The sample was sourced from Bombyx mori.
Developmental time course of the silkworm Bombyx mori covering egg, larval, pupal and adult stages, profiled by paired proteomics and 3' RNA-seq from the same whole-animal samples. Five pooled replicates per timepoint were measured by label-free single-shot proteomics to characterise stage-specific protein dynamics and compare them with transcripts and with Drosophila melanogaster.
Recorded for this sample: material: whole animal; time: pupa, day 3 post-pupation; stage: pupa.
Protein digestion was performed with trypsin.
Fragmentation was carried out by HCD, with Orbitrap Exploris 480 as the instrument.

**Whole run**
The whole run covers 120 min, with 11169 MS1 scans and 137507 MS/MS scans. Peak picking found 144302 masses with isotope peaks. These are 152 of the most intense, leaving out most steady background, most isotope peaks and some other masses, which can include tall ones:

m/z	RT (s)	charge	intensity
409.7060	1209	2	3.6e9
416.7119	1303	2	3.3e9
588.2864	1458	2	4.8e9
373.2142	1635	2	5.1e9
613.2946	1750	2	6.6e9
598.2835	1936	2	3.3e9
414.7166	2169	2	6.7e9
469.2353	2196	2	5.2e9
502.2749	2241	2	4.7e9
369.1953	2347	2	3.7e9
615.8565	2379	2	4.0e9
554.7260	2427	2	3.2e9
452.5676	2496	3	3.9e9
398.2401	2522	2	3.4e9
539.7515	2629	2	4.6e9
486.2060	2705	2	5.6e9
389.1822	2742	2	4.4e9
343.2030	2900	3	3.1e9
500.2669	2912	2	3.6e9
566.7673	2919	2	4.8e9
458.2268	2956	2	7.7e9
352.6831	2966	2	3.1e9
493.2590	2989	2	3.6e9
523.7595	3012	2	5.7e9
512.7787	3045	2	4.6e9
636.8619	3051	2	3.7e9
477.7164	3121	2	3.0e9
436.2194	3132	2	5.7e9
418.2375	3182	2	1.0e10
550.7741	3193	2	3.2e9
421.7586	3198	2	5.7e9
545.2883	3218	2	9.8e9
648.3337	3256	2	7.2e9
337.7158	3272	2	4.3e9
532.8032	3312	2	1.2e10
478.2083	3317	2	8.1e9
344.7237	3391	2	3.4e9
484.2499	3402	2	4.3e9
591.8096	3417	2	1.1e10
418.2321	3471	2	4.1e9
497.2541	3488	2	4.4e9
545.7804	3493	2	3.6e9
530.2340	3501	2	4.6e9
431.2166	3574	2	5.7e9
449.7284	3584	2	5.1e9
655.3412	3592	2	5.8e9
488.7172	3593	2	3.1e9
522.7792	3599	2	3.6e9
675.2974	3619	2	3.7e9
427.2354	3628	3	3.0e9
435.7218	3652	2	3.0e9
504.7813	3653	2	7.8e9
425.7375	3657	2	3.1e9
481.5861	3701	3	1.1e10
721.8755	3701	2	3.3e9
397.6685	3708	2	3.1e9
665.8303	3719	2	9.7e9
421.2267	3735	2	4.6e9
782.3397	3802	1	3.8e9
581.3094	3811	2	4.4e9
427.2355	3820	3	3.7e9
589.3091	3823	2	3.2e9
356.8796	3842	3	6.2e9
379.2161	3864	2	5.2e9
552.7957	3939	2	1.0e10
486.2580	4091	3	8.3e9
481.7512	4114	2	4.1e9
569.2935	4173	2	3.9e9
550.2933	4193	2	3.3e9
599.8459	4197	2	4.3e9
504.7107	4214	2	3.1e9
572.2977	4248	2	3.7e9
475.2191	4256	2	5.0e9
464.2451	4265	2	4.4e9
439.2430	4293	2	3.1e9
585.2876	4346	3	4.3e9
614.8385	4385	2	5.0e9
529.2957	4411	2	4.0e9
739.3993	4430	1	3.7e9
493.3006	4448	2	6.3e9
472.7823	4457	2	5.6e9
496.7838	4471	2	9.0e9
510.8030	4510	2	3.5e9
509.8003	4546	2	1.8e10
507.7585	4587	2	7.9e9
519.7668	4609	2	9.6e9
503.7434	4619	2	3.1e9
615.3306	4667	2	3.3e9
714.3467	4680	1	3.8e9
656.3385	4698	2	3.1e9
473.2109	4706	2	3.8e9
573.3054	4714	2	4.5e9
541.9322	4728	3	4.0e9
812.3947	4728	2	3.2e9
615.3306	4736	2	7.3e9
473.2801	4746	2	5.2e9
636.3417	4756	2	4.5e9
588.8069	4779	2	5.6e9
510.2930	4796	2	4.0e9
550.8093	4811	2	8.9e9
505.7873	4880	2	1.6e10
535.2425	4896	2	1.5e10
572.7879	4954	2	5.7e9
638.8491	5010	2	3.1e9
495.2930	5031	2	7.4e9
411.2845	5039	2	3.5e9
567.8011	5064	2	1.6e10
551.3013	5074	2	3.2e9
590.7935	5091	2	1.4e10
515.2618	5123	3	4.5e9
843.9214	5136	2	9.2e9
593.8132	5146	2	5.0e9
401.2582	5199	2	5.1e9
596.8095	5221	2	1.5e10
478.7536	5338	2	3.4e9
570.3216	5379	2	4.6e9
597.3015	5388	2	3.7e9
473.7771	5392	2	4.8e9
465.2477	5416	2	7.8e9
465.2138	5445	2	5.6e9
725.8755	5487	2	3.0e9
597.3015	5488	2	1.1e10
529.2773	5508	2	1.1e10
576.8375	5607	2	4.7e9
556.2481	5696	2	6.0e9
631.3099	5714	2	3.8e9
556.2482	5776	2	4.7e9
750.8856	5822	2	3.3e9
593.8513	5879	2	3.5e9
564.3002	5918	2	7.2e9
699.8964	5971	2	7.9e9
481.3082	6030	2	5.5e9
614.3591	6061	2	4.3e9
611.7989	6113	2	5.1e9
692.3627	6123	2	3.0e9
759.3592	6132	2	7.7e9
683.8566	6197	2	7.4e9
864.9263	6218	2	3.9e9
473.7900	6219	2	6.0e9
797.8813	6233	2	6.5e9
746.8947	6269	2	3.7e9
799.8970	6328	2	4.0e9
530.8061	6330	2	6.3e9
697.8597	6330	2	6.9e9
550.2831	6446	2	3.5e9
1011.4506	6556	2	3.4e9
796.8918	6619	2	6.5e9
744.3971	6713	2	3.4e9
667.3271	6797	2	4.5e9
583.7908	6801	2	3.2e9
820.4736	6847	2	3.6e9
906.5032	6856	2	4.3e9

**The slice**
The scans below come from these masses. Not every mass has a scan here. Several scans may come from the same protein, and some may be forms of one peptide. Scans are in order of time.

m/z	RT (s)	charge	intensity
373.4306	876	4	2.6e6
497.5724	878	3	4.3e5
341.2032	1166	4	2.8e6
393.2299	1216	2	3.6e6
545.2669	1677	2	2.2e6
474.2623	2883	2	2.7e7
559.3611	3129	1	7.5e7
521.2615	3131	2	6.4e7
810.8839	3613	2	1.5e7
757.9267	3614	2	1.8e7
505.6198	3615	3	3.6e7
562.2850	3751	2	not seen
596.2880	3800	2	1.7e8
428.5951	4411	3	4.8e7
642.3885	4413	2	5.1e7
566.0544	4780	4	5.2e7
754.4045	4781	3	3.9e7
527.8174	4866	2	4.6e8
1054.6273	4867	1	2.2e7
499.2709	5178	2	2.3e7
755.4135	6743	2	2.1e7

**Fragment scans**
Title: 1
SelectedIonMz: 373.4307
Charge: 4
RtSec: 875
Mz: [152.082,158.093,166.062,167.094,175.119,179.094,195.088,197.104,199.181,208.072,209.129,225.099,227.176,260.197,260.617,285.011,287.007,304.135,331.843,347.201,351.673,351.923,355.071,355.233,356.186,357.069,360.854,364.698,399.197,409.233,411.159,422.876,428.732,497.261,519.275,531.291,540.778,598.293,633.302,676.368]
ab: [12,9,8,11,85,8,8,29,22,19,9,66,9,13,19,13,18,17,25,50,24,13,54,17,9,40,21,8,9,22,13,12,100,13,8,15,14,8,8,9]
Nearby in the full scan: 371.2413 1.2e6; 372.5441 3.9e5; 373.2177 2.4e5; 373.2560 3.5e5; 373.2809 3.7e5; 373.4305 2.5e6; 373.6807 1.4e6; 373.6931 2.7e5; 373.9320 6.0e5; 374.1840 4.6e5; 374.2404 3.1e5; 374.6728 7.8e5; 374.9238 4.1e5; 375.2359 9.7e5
Identified fragments: 428.732 [y7(2+)]; 175.119 [y1]; 225.099 [b2]; 347.201 [y6(2+)]; 197.104 [a2]; 331.843 [y8(3+)]; 351.673 [y12(4+)]; 409.233 [y3]; 360.854 [y9(3+)]; 540.778 [y9(2+)]; 411.159 [b4]; 497.261 [y8(2+)]; 351.923 [y12(4+) M+1]; 422.876 [y11(3+)]; 158.093 [y1-NH3]; 399.197 [y10(3+)]; 676.368 [y6-NH3]; 598.293 [y10(2+)]
Best hit: SHADSHYAGRPHR
Posterior probability: 0.99
Protein: Double-stranded RNA-binding zinc finger protein JAZ (692886, Q2F5Z3)

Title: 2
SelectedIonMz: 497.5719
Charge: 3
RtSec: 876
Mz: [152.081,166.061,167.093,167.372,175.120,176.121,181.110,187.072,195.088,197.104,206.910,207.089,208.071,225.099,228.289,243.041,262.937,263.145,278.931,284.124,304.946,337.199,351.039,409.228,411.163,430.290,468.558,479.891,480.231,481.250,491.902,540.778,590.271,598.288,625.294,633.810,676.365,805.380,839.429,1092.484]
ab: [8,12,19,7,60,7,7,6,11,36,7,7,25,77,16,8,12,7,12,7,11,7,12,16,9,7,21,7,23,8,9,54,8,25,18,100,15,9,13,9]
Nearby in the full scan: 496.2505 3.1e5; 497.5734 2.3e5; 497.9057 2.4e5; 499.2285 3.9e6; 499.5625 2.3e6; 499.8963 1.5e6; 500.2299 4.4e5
The same neutral mass as scan 1, at another charge and at about the same time. Recurring here: scan 1's b2, b4, y1, y3, y9(2+) and y10(2+).
Identified fragments: 633.810 [y11(2+)]; 225.099 [b2]; 175.120 [y1]; 540.778 [y9(2+)]; 197.104 [a2]; 598.288 [y10(2+)]; 625.294 [y11-NH3(2+)]; 409.228 [y3]; 676.365 [y6-NH3]; 839.429 [y7-NH3]; 491.902 [parent-NH3(3+)]; 411.163 [b4]; 590.271 [b11(2+)]; 207.089 [b2-H2O]; 176.121 [y1 M+1]; 187.072 [int AD]
Best hit: SHADSHYAGRPHR
Posterior probability: 0.99
Protein: Double-stranded RNA-binding zinc finger protein JAZ (692886, Q2F5Z3)

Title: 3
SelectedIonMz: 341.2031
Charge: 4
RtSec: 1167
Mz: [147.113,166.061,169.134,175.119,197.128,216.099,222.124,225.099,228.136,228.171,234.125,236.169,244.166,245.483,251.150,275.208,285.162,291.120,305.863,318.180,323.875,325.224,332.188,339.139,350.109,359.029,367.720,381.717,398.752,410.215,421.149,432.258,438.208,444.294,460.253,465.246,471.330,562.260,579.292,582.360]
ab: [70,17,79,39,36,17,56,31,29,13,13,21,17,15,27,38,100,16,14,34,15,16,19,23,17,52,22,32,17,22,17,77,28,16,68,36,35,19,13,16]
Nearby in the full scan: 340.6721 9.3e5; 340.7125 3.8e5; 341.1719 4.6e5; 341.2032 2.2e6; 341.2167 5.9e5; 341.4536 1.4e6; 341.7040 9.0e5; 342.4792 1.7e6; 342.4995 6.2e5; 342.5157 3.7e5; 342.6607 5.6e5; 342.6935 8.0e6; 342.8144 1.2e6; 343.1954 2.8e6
Identified fragments: 147.113 [y1]; 275.208 [y2]; 471.330 [y4]; 381.717 [b7(2+)]; 225.099 [b2]; 438.208 [b4]; 339.139 [b3]; 410.215 [a4]; 236.169 [y4(2+)]; 332.188 [b6(2+)]; 398.752 [y7(2+)]; 582.360 [y5-H2O]; 325.224 [int VKP]
Best hit: HSNVKPVEPVKK
Posterior probability: 0.99
Protein: Cysteine and histidine-rich domain-containing protein (101745486, A0A8R1WLS4)

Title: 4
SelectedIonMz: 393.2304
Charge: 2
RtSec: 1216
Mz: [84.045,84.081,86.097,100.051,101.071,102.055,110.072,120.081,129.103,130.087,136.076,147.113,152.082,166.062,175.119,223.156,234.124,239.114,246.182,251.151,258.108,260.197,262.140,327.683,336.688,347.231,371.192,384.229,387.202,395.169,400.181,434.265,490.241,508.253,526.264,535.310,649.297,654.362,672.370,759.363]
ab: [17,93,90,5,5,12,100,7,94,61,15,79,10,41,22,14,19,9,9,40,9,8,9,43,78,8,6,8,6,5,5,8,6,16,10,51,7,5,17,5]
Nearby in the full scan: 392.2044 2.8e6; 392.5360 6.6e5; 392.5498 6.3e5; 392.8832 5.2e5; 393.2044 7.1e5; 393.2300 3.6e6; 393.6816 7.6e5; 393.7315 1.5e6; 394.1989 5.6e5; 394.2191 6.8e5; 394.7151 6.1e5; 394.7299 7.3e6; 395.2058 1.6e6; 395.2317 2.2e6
Identified fragments: 110.072 [imm(H)]; 129.103 [y1-H2O]; 84.081 [imm(K-NH3)]; 86.097 [imm(L/I)]; 147.113 [y1]; 336.688 [y6(2+)]; 130.087 [y1-NH3]; 535.310 [y5]; 327.683 [y6-H2O(2+)]; 251.151 [b2]; 672.370 [y6]; 508.253 [b5-H2O]; 223.156 [a2]; 526.264 [b5]; 239.114 [int HT]; 434.265 [y4]; 347.231 [y3]; 384.229 [parent-H2O(2+)]; 260.197 [y2]; 654.362 [y6-H2O]
Best hit: IHTSSLK
Posterior probability: 0.99
Protein: N-acyl-aliphatic-L-amino acid amidohydrolase (A0A8R1XEL9)

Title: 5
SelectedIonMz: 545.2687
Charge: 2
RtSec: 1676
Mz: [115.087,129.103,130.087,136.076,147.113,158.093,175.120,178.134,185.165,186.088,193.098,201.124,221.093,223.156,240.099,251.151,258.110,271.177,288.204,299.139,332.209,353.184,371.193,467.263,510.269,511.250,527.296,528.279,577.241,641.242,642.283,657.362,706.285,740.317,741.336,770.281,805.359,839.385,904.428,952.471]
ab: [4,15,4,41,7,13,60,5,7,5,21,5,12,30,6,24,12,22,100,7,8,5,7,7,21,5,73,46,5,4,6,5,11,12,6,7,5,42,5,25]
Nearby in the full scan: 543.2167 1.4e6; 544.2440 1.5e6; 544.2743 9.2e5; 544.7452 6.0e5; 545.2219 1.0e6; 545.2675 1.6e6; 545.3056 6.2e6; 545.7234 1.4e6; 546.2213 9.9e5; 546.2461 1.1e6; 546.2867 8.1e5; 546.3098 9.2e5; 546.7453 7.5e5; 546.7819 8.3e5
Identified fragments: 175.120 [y1]; 839.385 [y6]; 136.076 [imm(Y)]; 223.156 [a2]; 952.471 [y7]; 251.151 [b2]; 158.093 [y1-NH3]; 740.317 [y5]; 332.209 [b3-H2O]
Best hit: HLVQC[Carbamidomethyl]YNR
Posterior probability: 0.99
Protein: Cysteine and histidine-rich domain-containing protein (101745486, A0A8R1WLS4)

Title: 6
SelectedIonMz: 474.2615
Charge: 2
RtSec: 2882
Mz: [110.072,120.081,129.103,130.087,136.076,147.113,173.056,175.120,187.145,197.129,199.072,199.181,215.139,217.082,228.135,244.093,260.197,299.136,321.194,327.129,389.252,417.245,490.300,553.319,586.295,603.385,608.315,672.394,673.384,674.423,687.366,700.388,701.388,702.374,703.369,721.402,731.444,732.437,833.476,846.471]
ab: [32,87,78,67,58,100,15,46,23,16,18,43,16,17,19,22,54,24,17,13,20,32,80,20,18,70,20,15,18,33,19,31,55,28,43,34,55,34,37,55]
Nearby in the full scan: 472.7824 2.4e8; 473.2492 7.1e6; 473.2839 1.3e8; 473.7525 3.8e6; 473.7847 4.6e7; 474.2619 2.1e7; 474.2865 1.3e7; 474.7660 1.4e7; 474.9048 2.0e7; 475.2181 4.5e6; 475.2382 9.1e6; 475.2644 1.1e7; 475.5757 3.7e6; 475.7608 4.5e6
Identified fragments: 490.300 [y4]; 603.385 [y5]; 731.444 [y7]; 846.471 [y8]; 175.120 [y1]; 674.423 [y6]; 244.093 [int DGA]; 389.252 [y3]; 199.072 [b2-H2O]; 217.082 [b2]; 327.129 [b4-H2O]
Best hit: TDGALTITR
Posterior probability: 0.99
Protein: Electron transfer flavoprotein subunit beta (692811, Q2F6A1)

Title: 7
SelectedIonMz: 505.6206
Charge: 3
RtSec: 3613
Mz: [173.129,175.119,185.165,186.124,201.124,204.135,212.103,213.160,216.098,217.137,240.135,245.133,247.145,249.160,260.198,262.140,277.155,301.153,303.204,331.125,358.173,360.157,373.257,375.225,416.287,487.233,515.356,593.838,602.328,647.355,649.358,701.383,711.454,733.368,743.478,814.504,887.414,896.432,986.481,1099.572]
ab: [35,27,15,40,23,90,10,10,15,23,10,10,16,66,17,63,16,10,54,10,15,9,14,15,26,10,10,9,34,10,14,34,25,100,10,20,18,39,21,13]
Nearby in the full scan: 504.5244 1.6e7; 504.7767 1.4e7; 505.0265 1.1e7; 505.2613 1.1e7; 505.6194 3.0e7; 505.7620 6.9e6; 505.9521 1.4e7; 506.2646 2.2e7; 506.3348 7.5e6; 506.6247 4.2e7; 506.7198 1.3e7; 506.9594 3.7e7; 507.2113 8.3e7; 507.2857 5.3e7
Identified fragments: 204.135 [y2]; 303.204 [y3]; 186.124 [y2-H2O]; 173.129 [a2]; 701.383 [y13(2+)]; 416.287 [y4]; 201.124 [b2]; 814.504 [y8]; 887.414 [b8]; 649.358 [y12-NH3(2+)]; 1099.572 [b10]; 515.356 [y5]; 331.125 [int SQD]; 647.355 [b12-H2O(2+)]; 593.838 [y11(2+)]
Best hit: LSQDEKADLVIVGK
Posterior probability: 0.99
Protein: Electron transfer flavoprotein subunit beta (692811, Q2F6A1)

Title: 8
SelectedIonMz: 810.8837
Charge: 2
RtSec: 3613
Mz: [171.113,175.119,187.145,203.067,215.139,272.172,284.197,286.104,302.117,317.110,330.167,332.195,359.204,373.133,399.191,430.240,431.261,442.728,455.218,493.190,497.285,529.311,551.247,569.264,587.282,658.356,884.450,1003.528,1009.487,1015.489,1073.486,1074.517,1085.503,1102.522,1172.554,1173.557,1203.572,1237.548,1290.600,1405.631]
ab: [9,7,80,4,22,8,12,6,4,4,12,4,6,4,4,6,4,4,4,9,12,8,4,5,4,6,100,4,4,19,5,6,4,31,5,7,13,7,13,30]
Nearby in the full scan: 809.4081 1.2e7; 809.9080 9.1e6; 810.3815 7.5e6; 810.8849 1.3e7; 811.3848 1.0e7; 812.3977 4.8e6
Identified fragments: 884.450 [y8]; 187.145 [a2]; 1102.522 [y10]; 1405.631 [y13]; 215.139 [b2]; 1015.489 [y9]; 1290.600 [y12]; 1203.572 [y11]; 330.167 [b3]; 171.113 [int VA]; 272.172 [y2]; 529.311 [y5]; 175.119 [y1]; 359.204 [y3]; 658.356 [y6]; 430.240 [y4]; 203.067 [int DS]; 1085.503 [y10-NH3]; 399.191 [b4-H2O]; 442.728 [y8(2+)]
Best hit: TIDSTSMPEEVASPR picked at isotope +1
Posterior probability: 0.90
Protein: Nesprin-1 (A0A8R2LZD3)

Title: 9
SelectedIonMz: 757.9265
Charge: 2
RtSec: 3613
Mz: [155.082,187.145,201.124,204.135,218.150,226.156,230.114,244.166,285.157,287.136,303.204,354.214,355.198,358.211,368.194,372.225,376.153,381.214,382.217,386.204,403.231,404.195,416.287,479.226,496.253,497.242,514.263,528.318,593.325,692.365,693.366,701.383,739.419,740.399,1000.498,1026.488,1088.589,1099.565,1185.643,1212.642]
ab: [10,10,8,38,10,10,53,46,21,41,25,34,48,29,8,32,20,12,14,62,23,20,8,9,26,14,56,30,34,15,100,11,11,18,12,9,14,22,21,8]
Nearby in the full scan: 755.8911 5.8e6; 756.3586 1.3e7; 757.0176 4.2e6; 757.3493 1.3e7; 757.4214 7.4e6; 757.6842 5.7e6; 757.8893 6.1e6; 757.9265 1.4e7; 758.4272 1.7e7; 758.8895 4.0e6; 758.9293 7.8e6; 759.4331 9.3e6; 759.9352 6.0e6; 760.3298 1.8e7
Same neutral mass as scan 7, in a different charge state and at about the same time. Shared peaks include that scan's b2, b10, y2, y3, y4 and y13(2+).
Identified fragments: 204.135 [y2]; 303.204 [y3]; 1099.565 [b10]; 1000.498 [b9]; 701.383 [y13(2+)]; 1212.642 [b11]; 201.124 [b2]; 416.287 [y4]
Best hit: LSQDEKADLVIVGK
Posterior probability: 0.90
Protein: Electron transfer flavoprotein subunit beta (692811, Q2F6A1)

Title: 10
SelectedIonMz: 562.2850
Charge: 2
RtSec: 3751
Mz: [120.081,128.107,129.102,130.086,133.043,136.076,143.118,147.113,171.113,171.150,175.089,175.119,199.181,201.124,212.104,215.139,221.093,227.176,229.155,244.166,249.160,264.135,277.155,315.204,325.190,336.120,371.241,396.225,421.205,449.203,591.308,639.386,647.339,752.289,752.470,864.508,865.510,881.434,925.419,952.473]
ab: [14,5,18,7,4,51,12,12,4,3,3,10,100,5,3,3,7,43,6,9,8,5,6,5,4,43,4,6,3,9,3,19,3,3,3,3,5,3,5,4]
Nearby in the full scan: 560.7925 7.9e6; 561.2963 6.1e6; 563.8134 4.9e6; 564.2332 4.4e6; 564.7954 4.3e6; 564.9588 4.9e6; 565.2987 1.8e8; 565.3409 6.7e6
Identified fragments: no ion series assigned
Best hit: unidentified

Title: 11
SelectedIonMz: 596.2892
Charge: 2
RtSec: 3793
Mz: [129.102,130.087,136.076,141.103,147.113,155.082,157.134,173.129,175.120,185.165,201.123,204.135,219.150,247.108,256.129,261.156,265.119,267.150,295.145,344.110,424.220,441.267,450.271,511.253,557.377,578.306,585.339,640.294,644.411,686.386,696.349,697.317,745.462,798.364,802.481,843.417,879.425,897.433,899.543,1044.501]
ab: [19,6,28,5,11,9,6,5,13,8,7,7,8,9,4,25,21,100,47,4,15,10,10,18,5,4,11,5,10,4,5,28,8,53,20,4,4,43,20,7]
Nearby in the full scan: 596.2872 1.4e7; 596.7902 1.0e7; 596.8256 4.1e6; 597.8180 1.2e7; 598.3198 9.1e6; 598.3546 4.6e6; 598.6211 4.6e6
Identified fragments: no ion series assigned
Best hit: no peptide assigned

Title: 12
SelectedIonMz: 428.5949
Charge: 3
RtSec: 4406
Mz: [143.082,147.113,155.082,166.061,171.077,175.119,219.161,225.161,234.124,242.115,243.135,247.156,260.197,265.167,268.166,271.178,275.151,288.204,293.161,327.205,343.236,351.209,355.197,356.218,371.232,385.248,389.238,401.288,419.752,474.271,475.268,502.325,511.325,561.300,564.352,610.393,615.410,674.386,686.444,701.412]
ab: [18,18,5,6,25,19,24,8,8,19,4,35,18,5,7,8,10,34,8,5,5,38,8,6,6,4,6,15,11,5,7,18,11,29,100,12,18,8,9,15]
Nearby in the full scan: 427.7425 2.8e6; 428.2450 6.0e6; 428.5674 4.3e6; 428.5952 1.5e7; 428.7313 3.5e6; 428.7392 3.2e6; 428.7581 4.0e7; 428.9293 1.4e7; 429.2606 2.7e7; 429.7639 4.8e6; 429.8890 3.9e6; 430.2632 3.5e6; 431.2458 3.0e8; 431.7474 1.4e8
Identified fragments: 288.204 [y2]; 561.300 [y5]; 175.119 [y1]; 610.393 [b6]; 511.325 [b5]; 674.386 [y6]; 271.178 [y2-NH3]; 268.166 [int PAV]; 371.232 [int AVLS]; 474.271 [y4]; 343.236 [b3]
Best hit: TKIPAVLSADLR
Posterior probability: 0.99
Protein: Electron transfer flavoprotein subunit beta (692811, Q2F6A1)

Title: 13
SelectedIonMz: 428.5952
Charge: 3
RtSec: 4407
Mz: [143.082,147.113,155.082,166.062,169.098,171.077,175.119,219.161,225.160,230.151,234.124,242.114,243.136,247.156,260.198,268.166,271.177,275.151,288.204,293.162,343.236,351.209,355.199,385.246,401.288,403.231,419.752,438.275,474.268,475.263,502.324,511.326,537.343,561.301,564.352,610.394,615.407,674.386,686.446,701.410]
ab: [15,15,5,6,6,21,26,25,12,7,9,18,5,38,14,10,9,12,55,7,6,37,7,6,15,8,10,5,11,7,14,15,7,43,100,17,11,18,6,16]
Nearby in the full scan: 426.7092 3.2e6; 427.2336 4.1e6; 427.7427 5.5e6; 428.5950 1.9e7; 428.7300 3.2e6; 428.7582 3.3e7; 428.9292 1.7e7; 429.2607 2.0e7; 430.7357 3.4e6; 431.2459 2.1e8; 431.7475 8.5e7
The same precursor as scan 12 and at about the same time. Shared peaks include scan 12's b3, b5, b6, y1, y2, y4, y5 and y6.
Identified fragments: 288.204 [y2]; 561.301 [y5]; 175.119 [y1]; 674.386 [y6]; 610.394 [b6]; 511.326 [b5]; 474.268 [y4]; 268.166 [int PAV]; 271.177 [y2-NH3]; 403.231 [y3]; 230.151 [b2]; 343.236 [b3]
Best hit: TKIPAVLSADLR
Posterior probability: 0.99
Protein: Electron transfer flavoprotein subunit beta (692811, Q2F6A1)

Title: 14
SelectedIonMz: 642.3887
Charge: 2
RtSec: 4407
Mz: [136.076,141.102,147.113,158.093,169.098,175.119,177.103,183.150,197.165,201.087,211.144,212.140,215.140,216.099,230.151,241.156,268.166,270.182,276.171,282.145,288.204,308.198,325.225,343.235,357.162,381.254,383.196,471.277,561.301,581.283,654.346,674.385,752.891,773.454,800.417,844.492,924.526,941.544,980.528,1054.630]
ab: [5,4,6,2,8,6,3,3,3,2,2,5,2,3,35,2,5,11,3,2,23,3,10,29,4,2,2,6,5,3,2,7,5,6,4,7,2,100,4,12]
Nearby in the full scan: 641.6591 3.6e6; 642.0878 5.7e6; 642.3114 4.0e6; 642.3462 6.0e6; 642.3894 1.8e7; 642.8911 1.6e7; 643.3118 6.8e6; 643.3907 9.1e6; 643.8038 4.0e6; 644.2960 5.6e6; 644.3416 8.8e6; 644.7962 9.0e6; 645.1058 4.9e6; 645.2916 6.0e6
Same neutral mass as scan 12, at another charge and at about the same time. The peaks in common include scan 12's b3, y1, y2, y5 and y6.
Identified fragments: 941.544 [y9]; 230.151 [b2]; 343.235 [b3]; 288.204 [y2]; 1054.630 [y10]; 325.225 [b3-H2O]; 169.098 [int PA]; 674.385 [y6]; 844.492 [y8]; 175.119 [y1]; 773.454 [y7]; 471.277 [y9(2+)]; 268.166 [int PAV]; 561.301 [y5]; 212.140 [b2-H2O]; 141.102 [int PA-CO]; 183.150 [int IP-CO]; 381.254 [int IPAV]; 158.093 [y1-NH3]; 924.526 [y9-NH3]; 211.144 [int IP]
Best hit: TKIPAVLSADLR
Posterior probability: 0.99
Protein: Electron transfer flavoprotein subunit beta (692811, Q2F6A1)

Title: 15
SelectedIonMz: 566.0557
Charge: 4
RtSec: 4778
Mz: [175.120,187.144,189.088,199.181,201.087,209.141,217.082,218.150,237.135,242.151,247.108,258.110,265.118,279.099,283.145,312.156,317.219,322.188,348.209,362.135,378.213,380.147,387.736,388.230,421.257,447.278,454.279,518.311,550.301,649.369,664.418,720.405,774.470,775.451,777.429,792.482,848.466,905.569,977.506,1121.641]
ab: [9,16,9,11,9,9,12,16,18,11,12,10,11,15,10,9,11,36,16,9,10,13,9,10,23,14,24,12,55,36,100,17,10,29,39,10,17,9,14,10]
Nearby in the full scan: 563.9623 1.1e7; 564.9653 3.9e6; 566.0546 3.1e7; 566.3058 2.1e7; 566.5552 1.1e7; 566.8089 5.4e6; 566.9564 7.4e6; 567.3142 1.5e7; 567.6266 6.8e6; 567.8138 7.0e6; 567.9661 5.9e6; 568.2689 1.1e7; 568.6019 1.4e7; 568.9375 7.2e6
Identified fragments: 664.418 [y6]; 550.301 [b5]; 777.429 [b8]; 322.188 [b3]; 649.369 [b6]; 775.451 [y7-NH3]; 454.279 [y4]; 421.257 [b4]; 237.135 [int HV]; 720.405 [b7]; 848.466 [b9]; 218.150 [y2]; 279.099 [int YD]; 977.506 [b10]; 380.147 [int YDT]; 518.311 [int PIHVA]; 217.082 [int DT]; 242.151 [int LQ]; 317.219 [y3]; 258.110 [int GAE]; 792.482 [y7]; 1121.641 [y10]; 388.230 [y7-NH3(2+)]; 189.088 [int DT-CO]; 905.569 [y8]; 201.087 [int AE]; 362.135 [int YDT-H2O]; 209.141 [int HV-CO]
Best hit: AIHVEVAGAEYDTLQPIHVAK
Posterior probability: 0.99
Protein: Electron transfer flavoprotein subunit beta (692811, Q2F6A1)

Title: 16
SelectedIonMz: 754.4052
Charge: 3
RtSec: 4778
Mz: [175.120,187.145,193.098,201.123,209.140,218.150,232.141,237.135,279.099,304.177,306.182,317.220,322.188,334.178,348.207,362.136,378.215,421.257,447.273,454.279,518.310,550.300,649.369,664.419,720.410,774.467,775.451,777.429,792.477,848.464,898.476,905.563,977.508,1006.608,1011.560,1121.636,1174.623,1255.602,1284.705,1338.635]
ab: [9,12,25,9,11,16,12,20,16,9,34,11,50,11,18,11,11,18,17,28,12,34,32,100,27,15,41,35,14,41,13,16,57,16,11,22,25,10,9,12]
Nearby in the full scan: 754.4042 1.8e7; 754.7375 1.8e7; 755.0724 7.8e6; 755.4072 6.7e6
The same neutral mass as scan 15, in a different charge state and at about the same time. The peaks in common include that scan's b10, y2, y3, y4, y6, y7, y8 and y10.
Identified fragments: 664.419 [y6]; 977.508 [b10]; 322.188 [b3]; 775.451 [y7-NH3]; 848.464 [b9]; 777.429 [b8]; 550.300 [b5]; 649.369 [b6]; 454.279 [y4]; 720.410 [b7]; 1121.636 [y10]; 237.135 [int HV]; 421.257 [b4]; 348.207 [int PIH]; 447.273 [int PIHV]; 1006.608 [y9]; 279.099 [int YD]; 218.150 [y2]; 905.563 [y8]; 792.477 [y7]; 518.310 [int PIHVA]; 1338.635 [b13-H2O]; 209.140 [int HV-CO]; 317.220 [y3]; 1255.602 [b12]; 304.177 [b3-H2O]; 1284.705 [y11]; 201.123 [y2-NH3]
Best hit: AIHVEVAGAEYDTLQPIHVAK
Posterior probability: 0.99
Protein: Electron transfer flavoprotein subunit beta (692811, Q2F6A1)

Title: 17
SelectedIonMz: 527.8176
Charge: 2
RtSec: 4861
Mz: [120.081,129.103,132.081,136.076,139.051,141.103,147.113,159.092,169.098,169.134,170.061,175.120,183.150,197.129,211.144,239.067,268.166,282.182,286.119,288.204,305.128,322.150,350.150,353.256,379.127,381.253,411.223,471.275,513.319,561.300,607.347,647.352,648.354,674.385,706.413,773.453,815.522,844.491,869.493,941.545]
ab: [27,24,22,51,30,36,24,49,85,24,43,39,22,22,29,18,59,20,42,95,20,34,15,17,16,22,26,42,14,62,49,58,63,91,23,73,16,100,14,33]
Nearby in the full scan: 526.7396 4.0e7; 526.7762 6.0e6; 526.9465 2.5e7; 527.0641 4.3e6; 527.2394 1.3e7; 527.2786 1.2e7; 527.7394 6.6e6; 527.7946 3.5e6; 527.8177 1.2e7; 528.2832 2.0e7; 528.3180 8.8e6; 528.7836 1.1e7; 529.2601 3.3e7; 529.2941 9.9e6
Relative to scan 14, the neutral mass is about 229.14 Da lighter. Recurring here: scan 14's y1, y2, y5, y6, y7, y8, y9 and y9(2+).
Identified fragments: 844.491 [y8]; 288.204 [y2]; 674.385 [y6]; 169.098 [int PA]; 773.453 [y7]; 561.300 [y5]; 268.166 [int PAV]; 471.275 [y9(2+)]; 175.120 [y1]; 141.103 [int PA-CO]; 941.545 [y9]; 211.144 [b2]; 183.150 [a2]; 381.253 [b4]; 282.182 [b3]; 353.256 [a4]
Best hit: IPAVLSADLR
Posterior probability: 0.99
Protein: Electron transfer flavoprotein subunit beta (692811, Q2F6A1)

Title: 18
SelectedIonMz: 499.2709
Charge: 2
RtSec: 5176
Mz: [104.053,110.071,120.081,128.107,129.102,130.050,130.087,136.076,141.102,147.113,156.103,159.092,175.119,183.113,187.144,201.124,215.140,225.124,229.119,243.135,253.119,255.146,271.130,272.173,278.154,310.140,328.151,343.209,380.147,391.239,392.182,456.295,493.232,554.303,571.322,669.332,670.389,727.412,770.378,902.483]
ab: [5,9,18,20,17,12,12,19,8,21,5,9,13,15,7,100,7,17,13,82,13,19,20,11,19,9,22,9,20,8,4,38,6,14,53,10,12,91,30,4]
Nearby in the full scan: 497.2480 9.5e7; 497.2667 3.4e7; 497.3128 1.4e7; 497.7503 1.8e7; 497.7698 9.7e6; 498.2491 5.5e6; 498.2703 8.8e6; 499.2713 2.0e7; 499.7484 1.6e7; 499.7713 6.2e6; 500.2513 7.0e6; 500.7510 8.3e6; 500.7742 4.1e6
Identified fragments: 201.124 [int DL-CO]; 727.412 [y7]; 243.135 [a2]; 571.322 [y5]; 456.295 [y4]; 328.151 [b3]; 271.130 [b2]; 255.146 [y2-NH3]; 175.119 [y1]; 229.119 [int DL]; 253.119 [b2-H2O]; 670.389 [y6]; 130.050 [a1]; 272.173 [y2]; 310.140 [b3-H2O]; 343.209 [y3]
Best hit: [Acetyl]-DLGVDLAPR
Posterior probability: 0.80
Protein: Electron transfer flavoprotein subunit beta (692811, Q2F6A1), if the peptide is right

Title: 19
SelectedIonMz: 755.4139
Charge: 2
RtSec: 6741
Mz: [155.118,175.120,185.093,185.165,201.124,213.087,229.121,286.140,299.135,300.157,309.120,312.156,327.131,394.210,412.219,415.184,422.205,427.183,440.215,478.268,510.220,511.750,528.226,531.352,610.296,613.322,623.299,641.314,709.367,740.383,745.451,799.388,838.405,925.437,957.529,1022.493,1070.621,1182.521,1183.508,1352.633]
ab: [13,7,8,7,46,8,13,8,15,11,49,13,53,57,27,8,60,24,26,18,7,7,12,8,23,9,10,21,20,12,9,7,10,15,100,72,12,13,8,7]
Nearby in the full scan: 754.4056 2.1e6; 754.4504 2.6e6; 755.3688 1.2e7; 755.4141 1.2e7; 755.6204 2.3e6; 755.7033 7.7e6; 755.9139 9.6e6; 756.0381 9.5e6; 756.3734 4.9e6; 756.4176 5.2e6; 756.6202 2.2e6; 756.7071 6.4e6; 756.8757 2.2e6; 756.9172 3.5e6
Identified fragments: 957.529 [y9]; 422.205 [b5-H2O]; 327.131 [b4]; 309.120 [b4-H2O]; 201.124 [y2-NH3]; 412.219 [a5]; 440.215 [b5]; 427.183 [int PDVD]; 641.314 [int PDVDTL]; 299.135 [a4]; 312.156 [int PDV]; 1070.621 [y10]; 745.451 [y7]; 213.087 [int PD]; 185.093 [int PD-CO]; 531.352 [y5]
Best hit: [Gln->pyro-Glu]-QAGSIIPDVDTLVAK
Posterior probability: 0.90
Protein: Electron transfer flavoprotein subunit beta (692811, Q2F6A1)

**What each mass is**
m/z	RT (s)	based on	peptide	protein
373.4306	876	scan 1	SHADSHYAGRPHR	Double-stranded RNA-binding zinc finger protein JAZ (Q2F5Z3)
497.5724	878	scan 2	SHADSHYAGRPHR	Double-stranded RNA-binding zinc finger protein JAZ (Q2F5Z3)
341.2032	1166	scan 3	HSNVKPVEPVKK	Cysteine and histidine-rich domain-containing protein (A0A8R1WLS4)
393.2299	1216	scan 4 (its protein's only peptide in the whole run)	IHTSSLK	N-acyl-aliphatic-L-amino acid amidohydrolase (A0A8R1XEL9) (rests on one peptide)
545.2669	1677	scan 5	HLVQC[Carbamidomethyl]YNR	Cysteine and histidine-rich domain-containing protein (A0A8R1WLS4)
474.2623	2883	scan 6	TDGALTITR	Electron transfer flavoprotein subunit beta (Q2F6A1)
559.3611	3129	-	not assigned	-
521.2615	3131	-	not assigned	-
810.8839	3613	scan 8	TIDSTSMPEEVASPR picked at isotope +1	Nesprin-1 (A0A8R2LZD3)
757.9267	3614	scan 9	LSQDEKADLVIVGK	Electron transfer flavoprotein subunit beta (Q2F6A1)
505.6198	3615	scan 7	LSQDEKADLVIVGK	Electron transfer flavoprotein subunit beta (Q2F6A1)
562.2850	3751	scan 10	not assigned	-
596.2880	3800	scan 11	not assigned	-
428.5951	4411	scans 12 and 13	TKIPAVLSADLR	Electron transfer flavoprotein subunit beta (Q2F6A1)
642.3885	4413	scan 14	TKIPAVLSADLR	Electron transfer flavoprotein subunit beta (Q2F6A1)
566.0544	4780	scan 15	AIHVEVAGAEYDTLQPIHVAK	Electron transfer flavoprotein subunit beta (Q2F6A1)
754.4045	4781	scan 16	AIHVEVAGAEYDTLQPIHVAK	Electron transfer flavoprotein subunit beta (Q2F6A1)
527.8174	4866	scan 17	IPAVLSADLR	Electron transfer flavoprotein subunit beta (Q2F6A1)
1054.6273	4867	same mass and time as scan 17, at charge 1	IPAVLSADLR	Electron transfer flavoprotein subunit beta (Q2F6A1)
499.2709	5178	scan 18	[Acetyl]-DLGVDLAPR (uncertain)	Electron transfer flavoprotein subunit beta (Q2F6A1), if the peptide is right
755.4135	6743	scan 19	[Gln->pyro-Glu]-QAGSIIPDVDTLVAK	Electron transfer flavoprotein subunit beta (Q2F6A1)

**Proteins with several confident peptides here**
- Scans 3 and 5: 2 peptides of Cysteine and histidine-rich domain-containing protein (101745486, A0A8R1WLS4). These scans cover residues 6-13 and 69-80 of its 350 residues.
- Scans 6, 7, 9, 12, 13, 14, 15, 16, 17 and 19: 6 peptides of Electron transfer flavoprotein subunit beta (692811, Q2F6A1). These scans cover residues 84-104, 109-122, 154-162, 173-184 and 232-246 of its 253 residues. Scan 18 may belong here too.